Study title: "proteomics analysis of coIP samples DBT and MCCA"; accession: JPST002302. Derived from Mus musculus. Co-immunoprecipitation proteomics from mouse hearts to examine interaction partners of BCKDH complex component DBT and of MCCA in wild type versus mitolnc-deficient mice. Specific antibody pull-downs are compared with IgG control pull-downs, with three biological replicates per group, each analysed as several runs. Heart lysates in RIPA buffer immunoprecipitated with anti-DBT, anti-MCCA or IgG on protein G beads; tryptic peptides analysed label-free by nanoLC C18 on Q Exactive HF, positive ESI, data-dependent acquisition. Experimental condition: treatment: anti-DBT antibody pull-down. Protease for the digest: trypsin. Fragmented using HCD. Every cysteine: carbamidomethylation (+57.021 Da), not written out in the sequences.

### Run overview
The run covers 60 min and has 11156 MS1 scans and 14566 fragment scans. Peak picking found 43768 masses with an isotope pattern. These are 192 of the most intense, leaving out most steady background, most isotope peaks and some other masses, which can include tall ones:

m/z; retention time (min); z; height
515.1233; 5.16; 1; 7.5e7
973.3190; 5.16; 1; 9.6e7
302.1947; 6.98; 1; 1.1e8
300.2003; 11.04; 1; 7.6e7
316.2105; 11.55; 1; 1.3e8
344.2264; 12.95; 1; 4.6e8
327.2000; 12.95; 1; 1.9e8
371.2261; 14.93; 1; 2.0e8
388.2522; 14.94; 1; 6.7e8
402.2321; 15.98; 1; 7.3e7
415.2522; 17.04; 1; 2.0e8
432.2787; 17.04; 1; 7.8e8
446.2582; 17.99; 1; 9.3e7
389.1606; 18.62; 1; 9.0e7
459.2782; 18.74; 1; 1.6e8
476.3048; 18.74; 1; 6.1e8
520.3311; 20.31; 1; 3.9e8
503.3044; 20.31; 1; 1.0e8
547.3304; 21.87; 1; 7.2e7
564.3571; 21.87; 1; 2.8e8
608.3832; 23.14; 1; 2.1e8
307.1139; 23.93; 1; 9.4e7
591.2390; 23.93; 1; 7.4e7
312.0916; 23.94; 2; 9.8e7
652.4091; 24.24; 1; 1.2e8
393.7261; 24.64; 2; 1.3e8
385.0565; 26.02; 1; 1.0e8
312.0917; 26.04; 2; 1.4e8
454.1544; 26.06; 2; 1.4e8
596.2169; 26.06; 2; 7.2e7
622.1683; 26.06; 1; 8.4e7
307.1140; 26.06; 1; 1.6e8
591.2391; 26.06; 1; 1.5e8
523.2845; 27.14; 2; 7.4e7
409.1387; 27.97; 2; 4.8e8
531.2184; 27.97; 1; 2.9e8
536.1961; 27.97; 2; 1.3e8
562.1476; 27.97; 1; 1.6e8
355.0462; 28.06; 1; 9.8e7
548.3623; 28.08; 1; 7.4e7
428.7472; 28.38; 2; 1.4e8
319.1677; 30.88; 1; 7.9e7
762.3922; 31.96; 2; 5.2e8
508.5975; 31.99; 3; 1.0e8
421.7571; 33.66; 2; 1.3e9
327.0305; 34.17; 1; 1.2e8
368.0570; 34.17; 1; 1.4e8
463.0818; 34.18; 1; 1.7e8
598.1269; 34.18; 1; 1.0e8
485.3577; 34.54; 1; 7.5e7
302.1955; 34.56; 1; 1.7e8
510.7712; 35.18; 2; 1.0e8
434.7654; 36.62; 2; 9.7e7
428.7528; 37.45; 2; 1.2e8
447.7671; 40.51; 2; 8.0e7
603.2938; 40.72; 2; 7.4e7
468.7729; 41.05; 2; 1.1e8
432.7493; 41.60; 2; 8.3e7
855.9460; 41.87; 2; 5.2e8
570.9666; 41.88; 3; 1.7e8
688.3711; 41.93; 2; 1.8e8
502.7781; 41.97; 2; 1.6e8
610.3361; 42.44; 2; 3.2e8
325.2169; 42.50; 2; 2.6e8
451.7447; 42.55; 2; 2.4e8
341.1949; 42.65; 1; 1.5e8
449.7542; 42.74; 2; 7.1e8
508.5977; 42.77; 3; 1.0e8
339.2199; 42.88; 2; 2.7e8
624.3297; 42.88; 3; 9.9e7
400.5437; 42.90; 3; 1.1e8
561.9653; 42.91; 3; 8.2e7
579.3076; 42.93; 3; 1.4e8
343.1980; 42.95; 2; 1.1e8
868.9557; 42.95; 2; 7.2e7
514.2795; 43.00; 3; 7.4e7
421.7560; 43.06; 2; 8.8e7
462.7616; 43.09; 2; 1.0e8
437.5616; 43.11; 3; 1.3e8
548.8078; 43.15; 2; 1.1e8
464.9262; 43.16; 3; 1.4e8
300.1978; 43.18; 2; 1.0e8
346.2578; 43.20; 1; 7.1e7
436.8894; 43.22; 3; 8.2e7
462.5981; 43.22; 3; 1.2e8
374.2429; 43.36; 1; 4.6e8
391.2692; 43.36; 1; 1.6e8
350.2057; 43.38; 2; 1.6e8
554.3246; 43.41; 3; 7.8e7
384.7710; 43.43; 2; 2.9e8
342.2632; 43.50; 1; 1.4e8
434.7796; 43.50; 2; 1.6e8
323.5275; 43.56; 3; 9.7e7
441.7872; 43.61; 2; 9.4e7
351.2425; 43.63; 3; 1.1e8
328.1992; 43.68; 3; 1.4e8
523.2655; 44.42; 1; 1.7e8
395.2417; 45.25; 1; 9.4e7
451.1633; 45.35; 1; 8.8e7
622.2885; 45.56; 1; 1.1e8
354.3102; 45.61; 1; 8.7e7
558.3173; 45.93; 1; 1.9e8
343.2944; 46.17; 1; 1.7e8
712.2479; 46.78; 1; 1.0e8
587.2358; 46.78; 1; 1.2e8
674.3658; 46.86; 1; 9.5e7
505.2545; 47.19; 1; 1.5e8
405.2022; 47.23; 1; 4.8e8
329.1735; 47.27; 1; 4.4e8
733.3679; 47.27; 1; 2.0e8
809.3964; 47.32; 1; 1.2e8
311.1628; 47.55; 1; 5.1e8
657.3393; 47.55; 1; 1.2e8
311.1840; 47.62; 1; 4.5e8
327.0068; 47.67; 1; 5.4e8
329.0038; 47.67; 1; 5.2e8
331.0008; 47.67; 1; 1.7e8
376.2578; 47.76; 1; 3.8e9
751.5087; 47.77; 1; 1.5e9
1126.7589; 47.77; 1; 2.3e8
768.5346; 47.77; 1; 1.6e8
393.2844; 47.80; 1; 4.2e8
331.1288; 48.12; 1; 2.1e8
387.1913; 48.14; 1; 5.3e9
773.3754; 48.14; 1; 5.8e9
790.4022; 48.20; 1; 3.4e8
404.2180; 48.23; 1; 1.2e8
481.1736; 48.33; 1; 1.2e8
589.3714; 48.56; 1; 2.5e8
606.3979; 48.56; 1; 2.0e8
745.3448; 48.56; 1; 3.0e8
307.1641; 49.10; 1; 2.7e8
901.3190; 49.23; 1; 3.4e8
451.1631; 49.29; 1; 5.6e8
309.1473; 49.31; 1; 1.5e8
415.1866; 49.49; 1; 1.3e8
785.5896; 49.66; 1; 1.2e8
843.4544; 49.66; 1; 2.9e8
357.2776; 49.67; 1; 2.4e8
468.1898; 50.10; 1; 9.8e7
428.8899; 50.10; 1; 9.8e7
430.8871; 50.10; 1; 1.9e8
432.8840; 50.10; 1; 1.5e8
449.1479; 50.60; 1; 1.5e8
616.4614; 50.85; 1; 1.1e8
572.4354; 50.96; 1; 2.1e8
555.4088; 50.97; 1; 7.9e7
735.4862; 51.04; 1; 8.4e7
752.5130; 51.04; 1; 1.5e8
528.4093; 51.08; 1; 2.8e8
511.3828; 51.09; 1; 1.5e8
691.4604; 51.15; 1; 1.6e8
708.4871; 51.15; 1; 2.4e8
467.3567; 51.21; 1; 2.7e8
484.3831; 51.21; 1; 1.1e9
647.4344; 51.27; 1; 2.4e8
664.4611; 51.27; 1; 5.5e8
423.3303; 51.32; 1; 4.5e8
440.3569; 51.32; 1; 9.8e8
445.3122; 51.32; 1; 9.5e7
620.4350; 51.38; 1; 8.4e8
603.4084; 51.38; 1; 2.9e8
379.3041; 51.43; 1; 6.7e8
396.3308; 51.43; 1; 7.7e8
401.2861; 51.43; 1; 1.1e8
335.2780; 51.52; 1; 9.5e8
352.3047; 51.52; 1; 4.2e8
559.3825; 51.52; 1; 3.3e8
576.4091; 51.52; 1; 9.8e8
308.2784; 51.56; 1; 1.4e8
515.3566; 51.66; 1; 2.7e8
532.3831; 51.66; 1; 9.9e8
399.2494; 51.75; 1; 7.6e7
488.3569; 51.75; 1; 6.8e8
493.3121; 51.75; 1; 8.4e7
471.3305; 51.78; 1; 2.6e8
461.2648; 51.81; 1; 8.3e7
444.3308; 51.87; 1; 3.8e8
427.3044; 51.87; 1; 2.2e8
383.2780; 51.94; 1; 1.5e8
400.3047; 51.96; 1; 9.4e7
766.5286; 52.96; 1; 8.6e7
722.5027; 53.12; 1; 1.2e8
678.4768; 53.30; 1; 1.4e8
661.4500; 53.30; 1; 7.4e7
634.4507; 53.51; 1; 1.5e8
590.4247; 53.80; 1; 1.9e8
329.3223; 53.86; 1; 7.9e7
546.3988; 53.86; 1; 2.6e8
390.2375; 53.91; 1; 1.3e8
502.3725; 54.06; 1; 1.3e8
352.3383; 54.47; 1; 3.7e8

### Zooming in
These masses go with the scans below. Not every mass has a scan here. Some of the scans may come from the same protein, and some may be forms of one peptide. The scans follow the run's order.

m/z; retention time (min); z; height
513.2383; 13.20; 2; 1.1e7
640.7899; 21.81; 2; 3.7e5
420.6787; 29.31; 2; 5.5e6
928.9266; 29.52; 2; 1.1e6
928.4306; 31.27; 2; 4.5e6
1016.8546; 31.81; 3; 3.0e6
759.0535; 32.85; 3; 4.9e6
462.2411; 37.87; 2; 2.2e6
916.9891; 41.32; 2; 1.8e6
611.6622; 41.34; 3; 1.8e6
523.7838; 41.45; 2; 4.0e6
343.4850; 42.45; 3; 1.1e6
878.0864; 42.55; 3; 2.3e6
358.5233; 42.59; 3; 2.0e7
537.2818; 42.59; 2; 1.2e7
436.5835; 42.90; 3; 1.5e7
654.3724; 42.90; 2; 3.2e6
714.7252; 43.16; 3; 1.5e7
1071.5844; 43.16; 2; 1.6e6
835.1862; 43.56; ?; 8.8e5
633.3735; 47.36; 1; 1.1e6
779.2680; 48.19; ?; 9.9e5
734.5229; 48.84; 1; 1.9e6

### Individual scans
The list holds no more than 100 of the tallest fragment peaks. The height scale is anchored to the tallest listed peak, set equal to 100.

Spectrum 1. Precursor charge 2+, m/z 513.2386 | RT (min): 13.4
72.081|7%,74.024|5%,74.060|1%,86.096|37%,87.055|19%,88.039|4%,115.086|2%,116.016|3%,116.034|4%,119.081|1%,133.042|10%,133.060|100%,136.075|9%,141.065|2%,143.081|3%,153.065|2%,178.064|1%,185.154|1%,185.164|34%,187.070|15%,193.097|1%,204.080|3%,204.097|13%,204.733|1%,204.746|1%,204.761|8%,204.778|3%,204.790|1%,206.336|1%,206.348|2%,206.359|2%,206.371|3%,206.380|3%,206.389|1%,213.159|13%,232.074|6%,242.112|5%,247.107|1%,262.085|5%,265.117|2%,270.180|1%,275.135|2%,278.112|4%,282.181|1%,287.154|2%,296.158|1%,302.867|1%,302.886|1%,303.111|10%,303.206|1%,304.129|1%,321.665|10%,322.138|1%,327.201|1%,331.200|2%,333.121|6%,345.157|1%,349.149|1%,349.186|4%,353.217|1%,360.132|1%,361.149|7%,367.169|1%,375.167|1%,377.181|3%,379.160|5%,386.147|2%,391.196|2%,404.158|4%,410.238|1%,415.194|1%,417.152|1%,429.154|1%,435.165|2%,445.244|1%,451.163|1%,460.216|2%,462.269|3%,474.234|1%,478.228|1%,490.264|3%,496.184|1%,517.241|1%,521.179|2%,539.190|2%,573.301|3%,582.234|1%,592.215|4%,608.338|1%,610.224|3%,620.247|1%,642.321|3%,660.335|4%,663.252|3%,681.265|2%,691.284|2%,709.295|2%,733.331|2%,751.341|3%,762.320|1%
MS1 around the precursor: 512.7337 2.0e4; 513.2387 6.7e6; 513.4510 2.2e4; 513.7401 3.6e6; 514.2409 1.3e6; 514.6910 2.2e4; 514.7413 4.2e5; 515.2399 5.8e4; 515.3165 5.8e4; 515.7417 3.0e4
Suggested sequence: no reliable match

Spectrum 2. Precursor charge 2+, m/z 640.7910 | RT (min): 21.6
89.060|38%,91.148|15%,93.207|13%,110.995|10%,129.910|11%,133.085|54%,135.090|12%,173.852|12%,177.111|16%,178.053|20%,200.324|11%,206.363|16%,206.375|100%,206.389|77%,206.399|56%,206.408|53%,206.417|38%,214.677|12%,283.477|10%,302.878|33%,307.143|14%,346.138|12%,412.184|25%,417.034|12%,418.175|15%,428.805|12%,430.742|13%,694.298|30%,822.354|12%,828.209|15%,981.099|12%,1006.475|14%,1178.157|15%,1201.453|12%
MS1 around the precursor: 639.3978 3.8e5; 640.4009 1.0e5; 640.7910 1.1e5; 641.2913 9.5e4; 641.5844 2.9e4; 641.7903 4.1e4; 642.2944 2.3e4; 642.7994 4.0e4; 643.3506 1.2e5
Suggested sequence: (pyro)-QYALQCVQCK [90%]
From: Four and a half LIM domains protein 2 (Fhl2, O70433)
Fragment matches:
- 307.143: y2
- 694.298: y5
- 822.354: y6
- 1006.475: y8
- 346.138: b3
- 418.175: y3-NH3

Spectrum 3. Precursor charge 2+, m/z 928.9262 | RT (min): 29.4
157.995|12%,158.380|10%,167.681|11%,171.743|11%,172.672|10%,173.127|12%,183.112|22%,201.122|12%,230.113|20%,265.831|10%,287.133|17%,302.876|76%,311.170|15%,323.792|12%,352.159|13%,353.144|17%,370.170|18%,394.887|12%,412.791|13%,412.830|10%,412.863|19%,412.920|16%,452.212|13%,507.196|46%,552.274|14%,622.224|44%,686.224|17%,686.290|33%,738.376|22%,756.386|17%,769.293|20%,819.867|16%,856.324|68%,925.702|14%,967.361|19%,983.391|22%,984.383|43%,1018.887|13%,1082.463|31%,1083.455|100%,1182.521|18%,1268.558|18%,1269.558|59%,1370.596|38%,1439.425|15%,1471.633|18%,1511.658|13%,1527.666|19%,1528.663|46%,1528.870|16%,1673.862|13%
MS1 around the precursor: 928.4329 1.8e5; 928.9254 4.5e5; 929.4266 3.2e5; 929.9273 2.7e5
Suggested sequence: VTQGTTSVVQSFN(deam)RGDC [99%]
Fragment matches:
- 507.196: y4
- 622.224: y5
- 769.293: y6
- 856.324: y7
- 984.383: y8
- 1083.455: y9
- 1182.521: y10
- 1269.558: y11
- 1370.596: y12
- 1471.633: y13
- 1528.663: y14
- 201.122: b2
- 967.361: y8-NH3
- 1511.658: y14-NH3
- 819.867: y15-H2O²⁺
- 183.112: b2-H2O
- 311.170: b3-H2O
- 756.386: b8-H2O
- 173.127: a2
- 230.113: int. TQ
- 287.133: int. TQG

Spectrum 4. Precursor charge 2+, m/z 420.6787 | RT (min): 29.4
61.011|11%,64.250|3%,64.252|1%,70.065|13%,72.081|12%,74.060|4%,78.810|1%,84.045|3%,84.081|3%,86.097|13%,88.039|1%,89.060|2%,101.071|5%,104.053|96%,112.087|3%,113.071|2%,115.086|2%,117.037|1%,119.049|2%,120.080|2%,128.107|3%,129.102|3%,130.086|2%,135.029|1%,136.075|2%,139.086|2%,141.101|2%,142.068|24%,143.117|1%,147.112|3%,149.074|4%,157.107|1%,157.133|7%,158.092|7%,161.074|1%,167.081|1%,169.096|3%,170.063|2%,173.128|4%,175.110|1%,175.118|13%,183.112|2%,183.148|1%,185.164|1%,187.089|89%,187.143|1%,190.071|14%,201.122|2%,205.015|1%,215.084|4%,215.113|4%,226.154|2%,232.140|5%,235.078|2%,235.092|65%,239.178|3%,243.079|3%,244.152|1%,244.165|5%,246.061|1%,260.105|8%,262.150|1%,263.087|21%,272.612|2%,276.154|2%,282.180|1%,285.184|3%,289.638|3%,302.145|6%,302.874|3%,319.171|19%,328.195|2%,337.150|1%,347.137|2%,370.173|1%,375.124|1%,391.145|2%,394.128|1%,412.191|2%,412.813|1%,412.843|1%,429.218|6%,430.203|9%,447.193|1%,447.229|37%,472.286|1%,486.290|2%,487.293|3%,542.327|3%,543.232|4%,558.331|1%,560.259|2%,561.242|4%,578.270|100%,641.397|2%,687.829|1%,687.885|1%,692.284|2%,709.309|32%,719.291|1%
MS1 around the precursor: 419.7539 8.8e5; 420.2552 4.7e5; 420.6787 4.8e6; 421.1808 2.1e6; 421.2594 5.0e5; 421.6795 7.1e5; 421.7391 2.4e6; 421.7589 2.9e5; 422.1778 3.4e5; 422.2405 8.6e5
Suggested sequence: MMMQSGR [99%]
From: ADP/ATP translocase 1 (Slc25a4, P48962) (or a close relative)
Fragment matches:
- 175.118: y1
- 232.140: y2
- 319.171: y3
- 447.229: y4
- 578.270: y5
- 289.638: y5²⁺
- 709.309: y6
- 263.087: b2
- 394.128: b3
- 157.107: y1-H2O
- 158.092: y1-NH3
- 215.113: y2-NH3
- 302.145: y3-NH3
- 429.218: y4-H2O
- 430.203: y4-NH3
- 560.259: y5-H2O
- 561.242: y5-NH3
- 692.284: y6-NH3
- 235.092: a2
- 260.105: int. MQ
- 347.137: int. MQS
- 391.145: int. MMQ
- 84.045: imm(Q-NH3)
- 101.071: imm(Q)
- 104.053: imm(M)
- 112.087: imm(R-NH3)

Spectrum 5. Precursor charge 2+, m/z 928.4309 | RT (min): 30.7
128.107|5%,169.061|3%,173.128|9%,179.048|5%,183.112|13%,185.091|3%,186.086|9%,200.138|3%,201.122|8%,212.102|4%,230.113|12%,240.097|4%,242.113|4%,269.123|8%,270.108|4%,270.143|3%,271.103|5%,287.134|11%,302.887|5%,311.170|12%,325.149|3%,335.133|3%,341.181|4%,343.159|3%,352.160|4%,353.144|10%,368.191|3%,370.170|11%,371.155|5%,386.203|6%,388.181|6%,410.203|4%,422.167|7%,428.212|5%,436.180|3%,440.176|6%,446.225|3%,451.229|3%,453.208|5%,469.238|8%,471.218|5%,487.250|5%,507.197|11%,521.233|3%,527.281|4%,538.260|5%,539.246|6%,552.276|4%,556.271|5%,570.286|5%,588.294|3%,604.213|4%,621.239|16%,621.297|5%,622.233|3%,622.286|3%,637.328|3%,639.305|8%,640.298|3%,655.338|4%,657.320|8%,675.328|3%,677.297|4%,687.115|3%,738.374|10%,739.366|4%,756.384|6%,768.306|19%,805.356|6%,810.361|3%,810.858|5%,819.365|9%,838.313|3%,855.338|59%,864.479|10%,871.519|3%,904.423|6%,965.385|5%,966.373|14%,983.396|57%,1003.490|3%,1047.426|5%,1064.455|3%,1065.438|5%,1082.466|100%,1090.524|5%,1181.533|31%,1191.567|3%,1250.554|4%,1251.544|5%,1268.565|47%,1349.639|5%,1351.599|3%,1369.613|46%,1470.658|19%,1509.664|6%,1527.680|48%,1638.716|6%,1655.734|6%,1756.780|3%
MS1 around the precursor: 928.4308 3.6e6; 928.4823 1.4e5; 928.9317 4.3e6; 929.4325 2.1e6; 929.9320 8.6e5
Against scan 3, this peptide measures about 0.99 Da lighter. Shared peaks include that scan's b2 and y4. Shifted by that mass: that scan's y5 to 621.239, y6 to 768.306, y7 to 855.338, y8 to 983.396, y9 to 1082.466.
Suggested sequence: VTQGTTSVVQSFNRGDC [99%]
Fragment matches:
- 179.048: y1
- 507.197: y4
- 621.239: y5
- 768.306: y6
- 855.338: y7
- 983.396: y8
- 1082.466: y9
- 1181.533: y10
- 1268.565: y11
- 1369.613: y12
- 1470.658: y13
- 1527.680: y14
- 1655.734: y15
- 1756.780: y16
- 201.122: b2
- 386.203: b4
- 487.250: b5
- 588.294: b6
- 675.328: b7
- 604.213: y5-NH3
- 838.313: y7-NH3
- 965.385: y8-H2O
- 966.373: y8-NH3
- 1064.455: y9-H2O
- 1065.438: y9-NH3
- 1250.554: y11-H2O
- 1251.544: y11-NH3
- 1351.599: y12-H2O
- 1509.664: y14-H2O
- 1638.716: y15-NH3
- 819.365: y15-H2O²⁺
- 183.112: b2-H2O
- 311.170: b3-H2O
- 368.191: b4-H2O
- 469.238: b5-H2O
- 570.286: b6-H2O
- 657.320: b7-H2O
- 756.384: b8-H2O
- 173.128: a2
- 186.086: int. QG
- 212.102: int. TQ-H2O
- 230.113: int. TQ
- 269.123: int. TQG-H2O
- 287.134: int. TQG
- 388.181: int. TQGT

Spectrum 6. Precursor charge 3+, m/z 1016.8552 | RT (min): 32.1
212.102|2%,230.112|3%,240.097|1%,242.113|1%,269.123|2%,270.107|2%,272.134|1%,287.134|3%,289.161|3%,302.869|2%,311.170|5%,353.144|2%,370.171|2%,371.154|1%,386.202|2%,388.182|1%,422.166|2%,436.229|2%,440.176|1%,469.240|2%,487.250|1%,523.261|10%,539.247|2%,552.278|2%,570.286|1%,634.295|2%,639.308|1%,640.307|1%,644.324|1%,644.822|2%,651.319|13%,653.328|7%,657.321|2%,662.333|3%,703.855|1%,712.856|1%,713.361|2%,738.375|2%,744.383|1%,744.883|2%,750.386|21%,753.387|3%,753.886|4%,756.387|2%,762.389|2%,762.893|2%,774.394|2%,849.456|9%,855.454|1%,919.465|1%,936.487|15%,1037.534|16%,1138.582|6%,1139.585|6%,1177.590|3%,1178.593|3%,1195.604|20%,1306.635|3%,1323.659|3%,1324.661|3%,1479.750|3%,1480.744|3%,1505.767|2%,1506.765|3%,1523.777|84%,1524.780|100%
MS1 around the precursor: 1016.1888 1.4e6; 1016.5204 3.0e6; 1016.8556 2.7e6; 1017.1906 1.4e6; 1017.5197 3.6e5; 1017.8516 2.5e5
Suggested sequence: unassigned

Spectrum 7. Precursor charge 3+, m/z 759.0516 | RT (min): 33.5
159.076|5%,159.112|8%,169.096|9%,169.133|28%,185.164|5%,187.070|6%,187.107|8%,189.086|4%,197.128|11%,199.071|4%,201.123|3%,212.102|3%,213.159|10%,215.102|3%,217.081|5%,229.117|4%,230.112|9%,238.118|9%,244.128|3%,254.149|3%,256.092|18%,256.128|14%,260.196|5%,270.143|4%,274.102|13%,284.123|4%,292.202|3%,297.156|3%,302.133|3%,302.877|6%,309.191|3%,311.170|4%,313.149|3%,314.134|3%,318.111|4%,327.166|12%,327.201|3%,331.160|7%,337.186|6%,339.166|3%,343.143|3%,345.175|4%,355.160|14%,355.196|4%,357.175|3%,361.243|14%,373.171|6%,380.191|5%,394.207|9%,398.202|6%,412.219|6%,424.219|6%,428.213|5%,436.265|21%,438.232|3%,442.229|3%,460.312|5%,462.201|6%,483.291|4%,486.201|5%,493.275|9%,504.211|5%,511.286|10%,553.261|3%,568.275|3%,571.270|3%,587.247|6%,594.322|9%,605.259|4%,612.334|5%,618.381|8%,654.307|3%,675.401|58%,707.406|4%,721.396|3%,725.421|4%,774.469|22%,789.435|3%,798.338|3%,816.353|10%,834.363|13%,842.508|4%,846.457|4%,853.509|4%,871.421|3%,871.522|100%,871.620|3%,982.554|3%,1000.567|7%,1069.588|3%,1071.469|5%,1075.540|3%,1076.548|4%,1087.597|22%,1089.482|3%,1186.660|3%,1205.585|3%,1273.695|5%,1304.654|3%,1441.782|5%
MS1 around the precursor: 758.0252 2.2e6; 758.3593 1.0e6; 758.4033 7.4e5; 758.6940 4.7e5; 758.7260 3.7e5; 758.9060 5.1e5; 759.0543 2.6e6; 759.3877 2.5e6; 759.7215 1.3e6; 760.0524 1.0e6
Suggested sequence: ADSVMTQTPASVSEPVGGTVTIK [75%]
Fragment matches:
- 260.196: y2
- 361.243: y3
- 460.312: y4
- 618.381: y6
- 675.401: y7
- 774.469: y8
- 871.522: y9
- 436.265: y9²⁺
- 1000.567: y10
- 1087.597: y11
- 1186.660: y12
- 1273.695: y13
- 1441.782: y15
- 721.396: y15²⁺
- 187.070: b2
- 274.102: b3
- 373.171: b4
- 504.211: b5
- 605.259: b6
- 834.363: b8
- 1089.482: b11
- 853.509: y9-H2O
- 982.554: y10-H2O
- 1069.588: y11-H2O
- 256.092: b3-H2O
- 355.160: b4-H2O
- 486.201: b5-H2O
- 587.247: b6-H2O
- 816.353: b8-H2O
- 1071.469: b11-H2O
- 159.076: a2
- 345.175: a4
- 159.112: int. SV-CO
- 169.096: int. PA
- 169.133: int. PV-CO
- 187.107: int. SV
- 189.086: int. SE-CO
- 197.128: int. PV
- 199.071: int. SE-H2O
- 201.123: int. TV
- 212.102: int. TQ-H2O
- 217.081: int. SE
- 230.112: int. TQ
- 238.118: int. PAS-H2O
- 254.149: int. PVG
- 256.128: int. PAS
- 270.143: int. TPA
- 284.123: int. DSV-H2O
- 302.133: int. DSV
- 311.170: int. PVGG
- 313.149: int. TQT-H2O
- 314.134: int. SEP
- 327.166: int. QTP
- 331.160: int. TQT
- 355.196: int. PASV
- 357.175: int. TPAS
- 398.202: int. QTPA
- 412.219: int. PVGGT
- 428.213: int. TQTP
- 442.229: int. PASVS
- 462.201: int. MTQT
- 511.286: int. PVGGTV
- 571.270: int. PASVSE

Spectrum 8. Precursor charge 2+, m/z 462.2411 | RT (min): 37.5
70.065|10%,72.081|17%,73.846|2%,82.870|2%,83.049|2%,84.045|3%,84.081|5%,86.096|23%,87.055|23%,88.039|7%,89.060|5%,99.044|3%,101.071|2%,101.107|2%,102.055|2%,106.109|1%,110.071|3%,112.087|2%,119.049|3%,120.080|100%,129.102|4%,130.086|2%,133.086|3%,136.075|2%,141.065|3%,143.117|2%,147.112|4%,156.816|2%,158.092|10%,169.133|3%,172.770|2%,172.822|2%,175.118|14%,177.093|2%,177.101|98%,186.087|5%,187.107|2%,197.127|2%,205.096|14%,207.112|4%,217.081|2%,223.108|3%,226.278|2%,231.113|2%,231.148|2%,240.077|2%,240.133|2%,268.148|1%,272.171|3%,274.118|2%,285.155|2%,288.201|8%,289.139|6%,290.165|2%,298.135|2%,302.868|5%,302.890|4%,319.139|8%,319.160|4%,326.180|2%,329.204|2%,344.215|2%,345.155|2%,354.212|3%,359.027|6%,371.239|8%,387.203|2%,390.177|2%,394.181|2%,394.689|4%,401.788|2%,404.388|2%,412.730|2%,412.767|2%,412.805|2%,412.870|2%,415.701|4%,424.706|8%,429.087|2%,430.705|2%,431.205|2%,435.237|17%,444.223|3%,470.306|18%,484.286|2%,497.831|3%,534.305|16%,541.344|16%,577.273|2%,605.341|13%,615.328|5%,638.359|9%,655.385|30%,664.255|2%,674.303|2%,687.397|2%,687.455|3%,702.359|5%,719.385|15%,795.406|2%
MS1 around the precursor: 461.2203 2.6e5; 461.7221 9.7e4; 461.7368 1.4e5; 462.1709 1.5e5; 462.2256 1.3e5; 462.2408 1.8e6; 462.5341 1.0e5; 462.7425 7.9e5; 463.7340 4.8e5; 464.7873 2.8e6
Suggested sequence: GFNAVM(ox)IR [99%]
From: Mitochondrial carnitine/acylcarnitine carrier protein (Slc25a20, Q9Z2Z6)
Fragment matches:
- 175.118: y1
- 288.201: y2
- 435.237: y3
- 534.305: y4
- 605.341: y5
- 719.385: y6
- 205.096: b2
- 319.139: b3
- 390.177: b4
- 158.092: y1-NH3
- 371.239: y3-CH4SO
- 470.306: y4-CH4SO
- 541.344: y5-CH4SO
- 655.385: y6-CH4SO
- 702.359: y6-NH3
- 177.101: a2
- 186.087: int. NA
- 285.155: int. NAV
- 72.081: imm(V)
- 86.096: imm(L/I)
- 87.055: imm(N)
- 112.087: imm(R-NH3)
- 120.080: imm(F)

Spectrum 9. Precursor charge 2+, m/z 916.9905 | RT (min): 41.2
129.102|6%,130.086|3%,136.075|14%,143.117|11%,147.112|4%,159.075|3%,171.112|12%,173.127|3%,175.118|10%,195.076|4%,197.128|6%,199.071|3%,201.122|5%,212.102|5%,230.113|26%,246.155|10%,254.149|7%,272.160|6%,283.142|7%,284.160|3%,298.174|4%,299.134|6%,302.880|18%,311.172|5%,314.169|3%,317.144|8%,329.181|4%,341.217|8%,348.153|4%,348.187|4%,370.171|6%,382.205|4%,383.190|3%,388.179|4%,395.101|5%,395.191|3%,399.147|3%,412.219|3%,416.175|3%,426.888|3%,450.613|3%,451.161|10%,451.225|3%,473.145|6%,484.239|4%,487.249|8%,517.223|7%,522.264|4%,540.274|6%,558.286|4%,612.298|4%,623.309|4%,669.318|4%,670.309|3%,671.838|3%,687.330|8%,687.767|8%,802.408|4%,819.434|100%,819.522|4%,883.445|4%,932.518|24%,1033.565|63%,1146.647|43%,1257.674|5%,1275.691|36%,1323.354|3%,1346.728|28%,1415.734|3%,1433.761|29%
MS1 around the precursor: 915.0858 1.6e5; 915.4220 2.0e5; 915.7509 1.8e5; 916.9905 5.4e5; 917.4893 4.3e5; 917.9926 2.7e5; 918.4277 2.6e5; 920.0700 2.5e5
Suggested sequence: AVTQSAEITIPVTFEAR [99%]
From: Heat shock protein beta-1 (Hspb1, P14602)
Fragment matches:
- 175.118: y1
- 246.155: y2
- 522.264: y4
- 623.309: y5
- 819.434: y7
- 932.518: y8
- 1033.565: y9
- 1146.647: y10
- 1275.691: y11
- 1346.728: y12
- 1433.761: y13
- 171.112: b2
- 272.160: b3
- 487.249: b5
- 558.286: b6
- 687.330: b7
- 802.408: y7-NH3
- 1257.674: y11-H2O
- 254.149: b3-H2O
- 382.205: b4-H2O
- 383.190: b4-NH3
- 540.274: b6-H2O
- 669.318: b7-H2O
- 883.445: b9-H2O
- 143.117: a2
- 159.075: int. SA
- 173.127: int. VT-CO
- 197.128: int. PV
- 201.122: int. VT
- 212.102: int. TQ-H2O
- 230.113: int. TQ
- 298.174: int. PVT
- 299.134: int. TQS-H2O
- 311.172: int. VTQ-H2O
- 314.169: int. AEI
- 317.144: int. TQS
- 329.181: int. VTQ
- 348.153: int. FEA
- 388.179: int. TQSA
- 416.175: int. QSAE

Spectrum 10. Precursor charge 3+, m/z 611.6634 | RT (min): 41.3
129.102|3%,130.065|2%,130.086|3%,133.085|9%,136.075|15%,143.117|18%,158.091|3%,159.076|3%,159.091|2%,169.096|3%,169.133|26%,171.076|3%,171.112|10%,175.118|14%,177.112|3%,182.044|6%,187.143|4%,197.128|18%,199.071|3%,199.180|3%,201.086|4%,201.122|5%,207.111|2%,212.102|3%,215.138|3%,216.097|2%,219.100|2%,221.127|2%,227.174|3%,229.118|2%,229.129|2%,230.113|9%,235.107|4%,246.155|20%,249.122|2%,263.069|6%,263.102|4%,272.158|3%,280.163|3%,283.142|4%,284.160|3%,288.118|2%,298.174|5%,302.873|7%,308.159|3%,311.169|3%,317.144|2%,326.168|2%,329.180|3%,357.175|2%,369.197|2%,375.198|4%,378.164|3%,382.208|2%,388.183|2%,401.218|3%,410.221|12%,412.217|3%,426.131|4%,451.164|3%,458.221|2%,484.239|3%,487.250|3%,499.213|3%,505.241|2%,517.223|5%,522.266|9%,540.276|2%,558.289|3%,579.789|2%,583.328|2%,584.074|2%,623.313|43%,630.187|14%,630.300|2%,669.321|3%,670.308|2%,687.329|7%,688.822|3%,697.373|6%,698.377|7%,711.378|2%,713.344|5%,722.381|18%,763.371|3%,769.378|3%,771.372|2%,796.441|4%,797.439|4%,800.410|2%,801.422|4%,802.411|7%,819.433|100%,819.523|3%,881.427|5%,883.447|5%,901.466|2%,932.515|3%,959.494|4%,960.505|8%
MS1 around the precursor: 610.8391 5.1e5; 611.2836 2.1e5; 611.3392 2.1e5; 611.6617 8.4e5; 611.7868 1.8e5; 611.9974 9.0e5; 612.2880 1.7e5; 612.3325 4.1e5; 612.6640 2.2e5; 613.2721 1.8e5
The same neutral mass as scan 9, at another charge and at about the same time. Shared peaks include that scan's b6, b7, y1, y2, y4, y5, y7 and y8.
Suggested sequence: AVTQSAEITIPVTFEAR [99%]
From: Heat shock protein beta-1 (Hspb1, P14602)
Fragment matches:
- 175.118: y1
- 246.155: y2
- 375.198: y3
- 522.266: y4
- 623.313: y5
- 722.381: y6
- 819.433: y7
- 410.221: y7²⁺
- 932.515: y8
- 171.112: b2
- 272.158: b3
- 487.250: b5
- 558.289: b6
- 687.329: b7
- 800.410: b8
- 901.466: b9
- 158.091: y1-NH3
- 229.129: y2-NH3
- 505.241: y4-NH3
- 801.422: y7-H2O
- 802.411: y7-NH3
- 401.218: y7-H2O²⁺
- 382.208: b4-H2O
- 540.276: b6-H2O
- 669.321: b7-H2O
- 670.308: b7-NH3
- 883.447: b9-H2O
- 143.117: a2
- 159.076: int. SA
- 169.133: int. PV-CO
- 187.143: int. IT-CO
- 197.128: int. PV
- 201.086: int. AE
- 201.122: int. VT
- 212.102: int. TQ-H2O
- 215.138: int. IT
- 216.097: int. QS
- 221.127: int. TF-CO
- 230.113: int. TQ
- 249.122: int. TF
- 280.163: int. PVT-H2O
- 288.118: int. SAE
- 298.174: int. PVT
- 311.169: int. VTQ-H2O
- 317.144: int. TQS
- 329.180: int. VTQ
- 378.164: int. TFE
- 388.183: int. TQSA
Looks chimeric with: DM(ox)YVNTIGHR, 2+, precursor 611.28. Ions: b2 263.069, y3 369.197, b3 426.131, y5 583.328, y6 697.373, y7 796.441

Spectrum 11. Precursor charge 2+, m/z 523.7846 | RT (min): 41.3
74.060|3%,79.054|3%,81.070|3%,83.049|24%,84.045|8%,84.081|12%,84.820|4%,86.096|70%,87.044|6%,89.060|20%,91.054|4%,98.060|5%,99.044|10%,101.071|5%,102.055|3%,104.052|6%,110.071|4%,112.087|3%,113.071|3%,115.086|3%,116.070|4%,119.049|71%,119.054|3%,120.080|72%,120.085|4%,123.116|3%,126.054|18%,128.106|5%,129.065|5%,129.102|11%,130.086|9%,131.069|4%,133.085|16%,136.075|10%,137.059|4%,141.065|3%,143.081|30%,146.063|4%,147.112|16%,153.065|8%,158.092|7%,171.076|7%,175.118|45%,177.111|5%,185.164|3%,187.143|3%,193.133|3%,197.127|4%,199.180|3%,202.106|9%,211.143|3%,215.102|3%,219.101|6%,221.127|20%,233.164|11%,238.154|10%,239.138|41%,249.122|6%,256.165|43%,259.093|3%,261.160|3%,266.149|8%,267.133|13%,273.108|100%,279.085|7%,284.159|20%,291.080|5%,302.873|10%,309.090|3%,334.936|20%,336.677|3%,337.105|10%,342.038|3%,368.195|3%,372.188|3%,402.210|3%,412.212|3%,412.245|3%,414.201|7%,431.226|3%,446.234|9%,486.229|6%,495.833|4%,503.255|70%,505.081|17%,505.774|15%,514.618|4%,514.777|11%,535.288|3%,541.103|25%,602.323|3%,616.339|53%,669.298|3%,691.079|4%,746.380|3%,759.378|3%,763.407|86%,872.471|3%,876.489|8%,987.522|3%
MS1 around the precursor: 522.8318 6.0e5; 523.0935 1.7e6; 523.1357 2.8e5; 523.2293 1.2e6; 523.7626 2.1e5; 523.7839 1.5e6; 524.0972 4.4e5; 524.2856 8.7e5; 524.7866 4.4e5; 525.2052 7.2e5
Suggested sequence: (ac)-QIFLGGVDR [80%]
From: ADP/ATP translocase 1 (Slc25a4, P48962), if the peptide is right
Fragment matches:
- 175.118: y1
- 446.234: y4
- 503.255: y5
- 616.339: y6
- 763.407: y7
- 876.489: y8
- 171.076: b1
- 284.159: b2
- 431.226: b3
- 158.092: y1-NH3
- 372.188: y3-NH3
- 486.229: y5-NH3
- 746.380: y7-NH3
- 266.149: b2-H2O
- 267.133: b2-NH3
- 414.201: b3-NH3
- 143.081: a1
- 256.165: a2
- 514.777: prec-H2O²⁺
- 215.102: int. VD
- 233.164: int. IF-CO
- 261.160: int. IF
- 84.045: imm(Q-NH3)
- 86.096: imm(L/I)
- 101.071: imm(Q)
- 112.087: imm(R-NH3)
- 120.080: imm(F)

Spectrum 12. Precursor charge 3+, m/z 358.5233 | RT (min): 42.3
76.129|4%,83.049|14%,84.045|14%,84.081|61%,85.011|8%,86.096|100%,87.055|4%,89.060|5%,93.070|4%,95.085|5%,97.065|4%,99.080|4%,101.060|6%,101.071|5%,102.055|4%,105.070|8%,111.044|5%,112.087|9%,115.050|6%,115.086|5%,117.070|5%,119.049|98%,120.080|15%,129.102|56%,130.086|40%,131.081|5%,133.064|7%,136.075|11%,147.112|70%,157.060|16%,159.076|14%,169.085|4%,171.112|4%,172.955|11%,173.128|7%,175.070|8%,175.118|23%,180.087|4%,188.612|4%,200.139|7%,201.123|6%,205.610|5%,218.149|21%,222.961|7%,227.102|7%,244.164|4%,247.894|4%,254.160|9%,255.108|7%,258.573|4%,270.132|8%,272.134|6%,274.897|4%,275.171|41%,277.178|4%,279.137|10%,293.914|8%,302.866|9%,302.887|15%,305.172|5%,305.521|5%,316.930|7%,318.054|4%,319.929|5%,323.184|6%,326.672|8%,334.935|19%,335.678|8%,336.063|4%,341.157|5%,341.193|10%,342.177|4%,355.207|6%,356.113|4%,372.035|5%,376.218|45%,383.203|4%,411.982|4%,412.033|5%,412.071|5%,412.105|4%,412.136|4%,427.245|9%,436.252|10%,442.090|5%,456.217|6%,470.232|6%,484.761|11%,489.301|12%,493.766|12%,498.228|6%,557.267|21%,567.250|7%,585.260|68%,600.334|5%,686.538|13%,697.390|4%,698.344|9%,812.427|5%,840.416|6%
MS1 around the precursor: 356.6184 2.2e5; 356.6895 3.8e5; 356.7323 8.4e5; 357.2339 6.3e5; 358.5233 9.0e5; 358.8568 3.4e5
Suggested sequence: SDRPELTGAK [99%]
From: Electron transfer flavoprotein subunit alpha, mitochondrial (Etfa, Q99LC5)
Fragment matches:
- 147.112: y1
- 218.149: y2
- 275.171: y3
- 376.218: y4
- 188.612: y4²⁺
- 489.301: y5
- 436.252: y8²⁺
- 493.766: y9²⁺
- 180.087: b3²⁺
- 456.217: b4
- 585.260: b5
- 698.344: b6
- 129.102: y1-H2O
- 130.086: y1-NH3
- 200.139: y2-H2O
- 201.123: y2-NH3
- 600.334: y6-H2O
- 697.390: y7-H2O
- 427.245: y8-H2O²⁺
- 484.761: y9-H2O²⁺
- 341.157: b3-H2O
- 567.250: b5-H2O
- 175.070: a2
- 557.267: a5
- 383.203: int. RPE
- 498.228: int. DRPE
- 84.045: imm(E-H2O)
- 84.081: imm(K-NH3)
- 86.096: imm(L/I)
- 102.055: imm(E)
- 112.087: imm(R-NH3)

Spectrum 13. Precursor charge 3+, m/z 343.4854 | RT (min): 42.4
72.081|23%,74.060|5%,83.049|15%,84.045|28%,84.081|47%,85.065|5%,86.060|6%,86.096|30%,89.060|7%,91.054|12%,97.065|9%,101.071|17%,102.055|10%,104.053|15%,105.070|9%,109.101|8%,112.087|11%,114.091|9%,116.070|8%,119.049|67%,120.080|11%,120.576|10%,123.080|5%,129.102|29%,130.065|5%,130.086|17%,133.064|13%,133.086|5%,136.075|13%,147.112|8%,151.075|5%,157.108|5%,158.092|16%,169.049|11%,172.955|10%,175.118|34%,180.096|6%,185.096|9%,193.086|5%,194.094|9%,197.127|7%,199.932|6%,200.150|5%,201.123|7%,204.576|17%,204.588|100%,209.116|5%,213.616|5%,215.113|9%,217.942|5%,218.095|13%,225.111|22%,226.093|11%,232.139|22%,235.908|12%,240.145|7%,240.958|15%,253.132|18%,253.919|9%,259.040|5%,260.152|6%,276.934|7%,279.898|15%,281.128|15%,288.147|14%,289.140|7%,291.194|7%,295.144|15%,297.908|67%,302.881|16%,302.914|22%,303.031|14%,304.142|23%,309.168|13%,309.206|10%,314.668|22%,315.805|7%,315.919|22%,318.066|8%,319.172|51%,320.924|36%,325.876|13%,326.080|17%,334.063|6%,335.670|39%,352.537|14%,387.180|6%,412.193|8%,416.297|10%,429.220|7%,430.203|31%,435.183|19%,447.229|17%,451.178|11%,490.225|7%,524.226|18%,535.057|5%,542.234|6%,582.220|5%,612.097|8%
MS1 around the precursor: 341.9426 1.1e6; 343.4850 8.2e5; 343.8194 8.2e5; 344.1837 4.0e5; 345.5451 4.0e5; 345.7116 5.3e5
Suggested sequence: RMM(ox)M(ox)QSGR [45%]; or RM(ox)MM(ox)QSGR [35%]; or RM(ox)M(ox)MQSGR [15%]
From: ADP/ATP translocase 1 (Slc25a4, P48962) (or a close relative)
Fragment matches for the leading candidate:
- 175.118: y1
- 232.139: y2
- 319.172: y3
- 447.229: y4
- 288.147: b2
- 435.183: b3
- 218.095: b3²⁺
- 582.220: b4
- 157.108: y1-H2O
- 158.092: y1-NH3
- 215.113: y2-NH3
- 429.220: y4-H2O
- 430.203: y4-NH3
- 260.152: a2
- 84.045: imm(Q-NH3)
- 101.071: imm(Q)
- 104.053: imm(M)
- 112.087: imm(R-NH3)

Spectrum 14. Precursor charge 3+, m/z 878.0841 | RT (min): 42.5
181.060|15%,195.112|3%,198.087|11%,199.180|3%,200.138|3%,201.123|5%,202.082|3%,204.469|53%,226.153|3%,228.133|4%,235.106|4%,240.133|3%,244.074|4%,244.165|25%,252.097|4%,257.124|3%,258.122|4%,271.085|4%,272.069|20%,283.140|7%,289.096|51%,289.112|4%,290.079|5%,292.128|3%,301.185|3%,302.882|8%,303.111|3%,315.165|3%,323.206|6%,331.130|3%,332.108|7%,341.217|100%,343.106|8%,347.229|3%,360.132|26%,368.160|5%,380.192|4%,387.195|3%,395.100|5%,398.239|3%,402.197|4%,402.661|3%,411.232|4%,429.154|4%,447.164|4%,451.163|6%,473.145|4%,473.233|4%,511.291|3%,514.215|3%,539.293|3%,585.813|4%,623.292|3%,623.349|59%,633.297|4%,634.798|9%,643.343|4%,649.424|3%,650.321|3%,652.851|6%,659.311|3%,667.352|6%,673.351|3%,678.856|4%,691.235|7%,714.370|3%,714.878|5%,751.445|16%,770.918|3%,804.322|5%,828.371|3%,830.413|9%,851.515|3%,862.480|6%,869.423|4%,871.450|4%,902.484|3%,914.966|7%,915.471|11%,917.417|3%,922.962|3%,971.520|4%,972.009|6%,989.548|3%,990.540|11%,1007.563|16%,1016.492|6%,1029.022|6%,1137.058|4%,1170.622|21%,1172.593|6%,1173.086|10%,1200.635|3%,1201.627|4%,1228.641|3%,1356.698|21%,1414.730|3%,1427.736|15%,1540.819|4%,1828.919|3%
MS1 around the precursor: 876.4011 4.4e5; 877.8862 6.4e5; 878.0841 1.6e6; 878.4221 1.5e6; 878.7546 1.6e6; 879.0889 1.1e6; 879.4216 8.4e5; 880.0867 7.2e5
Suggested sequence: not identified

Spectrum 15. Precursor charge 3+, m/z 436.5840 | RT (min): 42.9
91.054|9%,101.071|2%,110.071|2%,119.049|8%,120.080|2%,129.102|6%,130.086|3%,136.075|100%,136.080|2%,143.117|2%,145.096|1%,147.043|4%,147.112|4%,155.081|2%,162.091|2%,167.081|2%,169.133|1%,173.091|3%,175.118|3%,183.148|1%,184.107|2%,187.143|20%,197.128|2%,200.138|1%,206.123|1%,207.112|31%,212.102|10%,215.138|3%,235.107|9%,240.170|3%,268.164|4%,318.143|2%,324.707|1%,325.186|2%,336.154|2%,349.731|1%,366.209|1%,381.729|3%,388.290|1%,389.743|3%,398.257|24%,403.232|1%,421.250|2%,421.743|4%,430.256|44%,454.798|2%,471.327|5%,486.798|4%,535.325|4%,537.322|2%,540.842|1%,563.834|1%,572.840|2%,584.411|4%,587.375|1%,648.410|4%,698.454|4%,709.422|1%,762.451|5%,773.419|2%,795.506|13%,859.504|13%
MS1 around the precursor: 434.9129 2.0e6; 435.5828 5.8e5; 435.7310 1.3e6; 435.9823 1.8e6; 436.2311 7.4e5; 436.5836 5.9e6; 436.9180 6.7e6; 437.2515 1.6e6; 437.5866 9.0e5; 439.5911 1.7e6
Suggested sequence: YATLPNIM(ox)K(me3)AK [90%]
From: Electron transfer flavoprotein subunit beta (Etfb, Q9DCW4)
Fragment matches:
- 147.112: y1
- 388.290: y3
- 535.325: y4
- 268.164: y4²⁺
- 648.410: y5
- 324.707: y5²⁺
- 762.451: y6
- 381.729: y6²⁺
- 859.504: y7
- 430.256: y7²⁺
- 486.798: y8²⁺
- 537.322: y9²⁺
- 572.840: y10²⁺
- 235.107: b2
- 336.154: b3
- 773.419: b7
- 129.102: y1-H2O
- 130.086: y1-NH3
- 200.138: y2-H2O
- 471.327: y4-CH4SO
- 584.411: y5-CH4SO
- 698.454: y6-CH4SO
- 349.731: y6-CH4SO²⁺
- 795.506: y7-CH4SO
- 398.257: y7-CH4SO²⁺
- 421.743: y7-NH3²⁺
- 454.798: y8-CH4SO²⁺
- 540.842: y10-CH4SO²⁺
- 563.834: y10-H2O²⁺
- 318.143: b3-H2O
- 207.112: a2
- 145.096: int. AT-CO
- 155.081: int. AT-H2O
- 173.091: int. AT
- 184.107: int. PN-CO
- 187.143: int. TL-CO
- 197.128: int. TL-H2O
- 212.102: int. PN
- 215.138: int. TL
- 325.186: int. LPN
- 136.075: imm(Y)

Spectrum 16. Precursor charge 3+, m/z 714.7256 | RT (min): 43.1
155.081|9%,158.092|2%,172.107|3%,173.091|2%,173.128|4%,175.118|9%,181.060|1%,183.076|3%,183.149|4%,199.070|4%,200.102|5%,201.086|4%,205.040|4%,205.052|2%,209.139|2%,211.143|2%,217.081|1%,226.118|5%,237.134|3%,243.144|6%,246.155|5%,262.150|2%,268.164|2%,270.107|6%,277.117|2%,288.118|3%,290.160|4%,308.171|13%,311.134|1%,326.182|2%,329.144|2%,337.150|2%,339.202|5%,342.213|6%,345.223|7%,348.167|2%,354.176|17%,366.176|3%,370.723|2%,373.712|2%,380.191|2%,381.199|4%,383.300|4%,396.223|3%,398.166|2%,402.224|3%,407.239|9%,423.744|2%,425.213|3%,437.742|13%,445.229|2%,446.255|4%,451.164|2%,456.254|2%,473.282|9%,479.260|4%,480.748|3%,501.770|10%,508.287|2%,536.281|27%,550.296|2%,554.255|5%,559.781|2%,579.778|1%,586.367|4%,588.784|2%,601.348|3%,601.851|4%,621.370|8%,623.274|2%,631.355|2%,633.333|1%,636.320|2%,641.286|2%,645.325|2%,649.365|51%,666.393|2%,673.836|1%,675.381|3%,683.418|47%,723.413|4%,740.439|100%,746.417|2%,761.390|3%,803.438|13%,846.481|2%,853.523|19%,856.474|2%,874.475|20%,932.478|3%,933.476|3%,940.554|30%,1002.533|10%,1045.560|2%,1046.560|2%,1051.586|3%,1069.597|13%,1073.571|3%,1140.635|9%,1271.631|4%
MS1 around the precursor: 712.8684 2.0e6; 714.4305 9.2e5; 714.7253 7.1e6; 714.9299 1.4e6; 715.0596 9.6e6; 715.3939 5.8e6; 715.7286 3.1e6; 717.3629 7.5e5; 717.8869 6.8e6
Suggested sequence: GIHVEIPGAQAESLGPLQVAR [99%]
From: Electron transfer flavoprotein subunit beta (Etfb, Q9DCW4)
Fragment matches:
- 175.118: y1
- 246.155: y2
- 345.223: y3
- 473.282: y4
- 586.367: y5
- 683.418: y6
- 342.213: y6²⁺
- 740.439: y7
- 370.723: y7²⁺
- 853.523: y8
- 940.554: y9
- 1069.597: y10
- 1140.635: y11
- 308.171: b3
- 407.239: b4
- 536.281: b5
- 649.365: b6
- 746.417: b7
- 373.712: b7²⁺
- 803.438: b8
- 402.224: b8²⁺
- 874.475: b9
- 437.742: b9²⁺
- 1002.533: b10
- 501.770: b10²⁺
- 1073.571: b11
- 645.325: b13²⁺
- 158.092: y1-NH3
- 456.254: y4-NH3
- 666.393: y6-NH3
- 723.413: y7-NH3
- 1051.586: y10-H2O
- 290.160: b3-H2O
- 631.355: b6-H2O
- 1271.631: b13-H2O
- 636.320: b13-H2O²⁺
- 508.287: a5
- 621.370: a6
- 846.481: a9
- 155.081: int. PG
- 172.107: int. AQ-CO
- 173.091: int. AE-CO
- 183.076: int. AE-H2O
- 183.149: int. IP-CO
- 199.070: int. ES-H2O
- 200.102: int. AQ
- 201.086: int. AE
- 209.139: int. HV-CO
- 211.143: int. IP
- 217.081: int. ES
- 226.118: int. PGA
- 237.134: int. HV
- 268.164: int. IPG
- 270.107: int. AES-H2O
- 288.118: int. AES
- 311.134: int. QAE-H2O
- 329.144: int. QAE
- 339.202: int. PLQ
- 348.167: int. HVE-H2O
- 354.176: int. PGAQ
- 366.176: int. HVE
- 396.223: int. GPLQ
- 425.213: int. PGAQA
- 479.260: int. IHVE
- 554.255: int. PGAQAE

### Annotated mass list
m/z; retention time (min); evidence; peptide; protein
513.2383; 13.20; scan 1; unknown; -
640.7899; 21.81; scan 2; (pyro)-QYALQCVQCK; Fhl2
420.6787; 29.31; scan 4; MMMQSGR; Slc25a4 (or a close relative)
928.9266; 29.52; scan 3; VTQGTTSVVQSFN(deam)RGDC; -
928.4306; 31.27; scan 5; VTQGTTSVVQSFNRGDC; -
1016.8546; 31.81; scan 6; unknown; -
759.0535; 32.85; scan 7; ADSVMTQTPASVSEPVGGTVTIK (uncertain); -
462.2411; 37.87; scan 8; GFNAVM(ox)IR; Slc25a20
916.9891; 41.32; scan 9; AVTQSAEITIPVTFEAR; Hspb1
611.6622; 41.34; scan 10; AVTQSAEITIPVTFEAR; Hspb1
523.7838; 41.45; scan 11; (ac)-QIFLGGVDR (uncertain); Slc25a4, if the peptide is right
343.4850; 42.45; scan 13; RMM(ox)M(ox)QSGR (site uncertain); Slc25a4 (or a close relative)
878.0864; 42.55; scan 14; unknown; -
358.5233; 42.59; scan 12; SDRPELTGAK; Etfa
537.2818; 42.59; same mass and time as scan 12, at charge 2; SDRPELTGAK; Etfa
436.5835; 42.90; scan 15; YATLPNIM(ox)K(me3)AK; Etfb
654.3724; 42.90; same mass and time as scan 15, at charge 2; YATLPNIM(ox)K(me3)AK; Etfb
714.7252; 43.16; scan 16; GIHVEIPGAQAESLGPLQVAR; Etfb
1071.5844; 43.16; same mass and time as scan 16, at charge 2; GIHVEIPGAQAESLGPLQVAR; Etfb
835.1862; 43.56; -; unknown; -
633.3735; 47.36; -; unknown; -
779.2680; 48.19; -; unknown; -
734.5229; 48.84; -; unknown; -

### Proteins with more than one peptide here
- Scans 4 and 13: 2 peptides of ADP/ATP translocase 1 (Slc25a4, P48962). These scans cover residues 237-244 of its 298 residues. Each could also come from a close relative. Scan 11 may belong here too.
- Scans 15 and 16: 2 peptides of Electron transfer flavoprotein subunit beta (Etfb, Q9DCW4). These scans cover residues 86-106 and 192-202 of its 255 residues.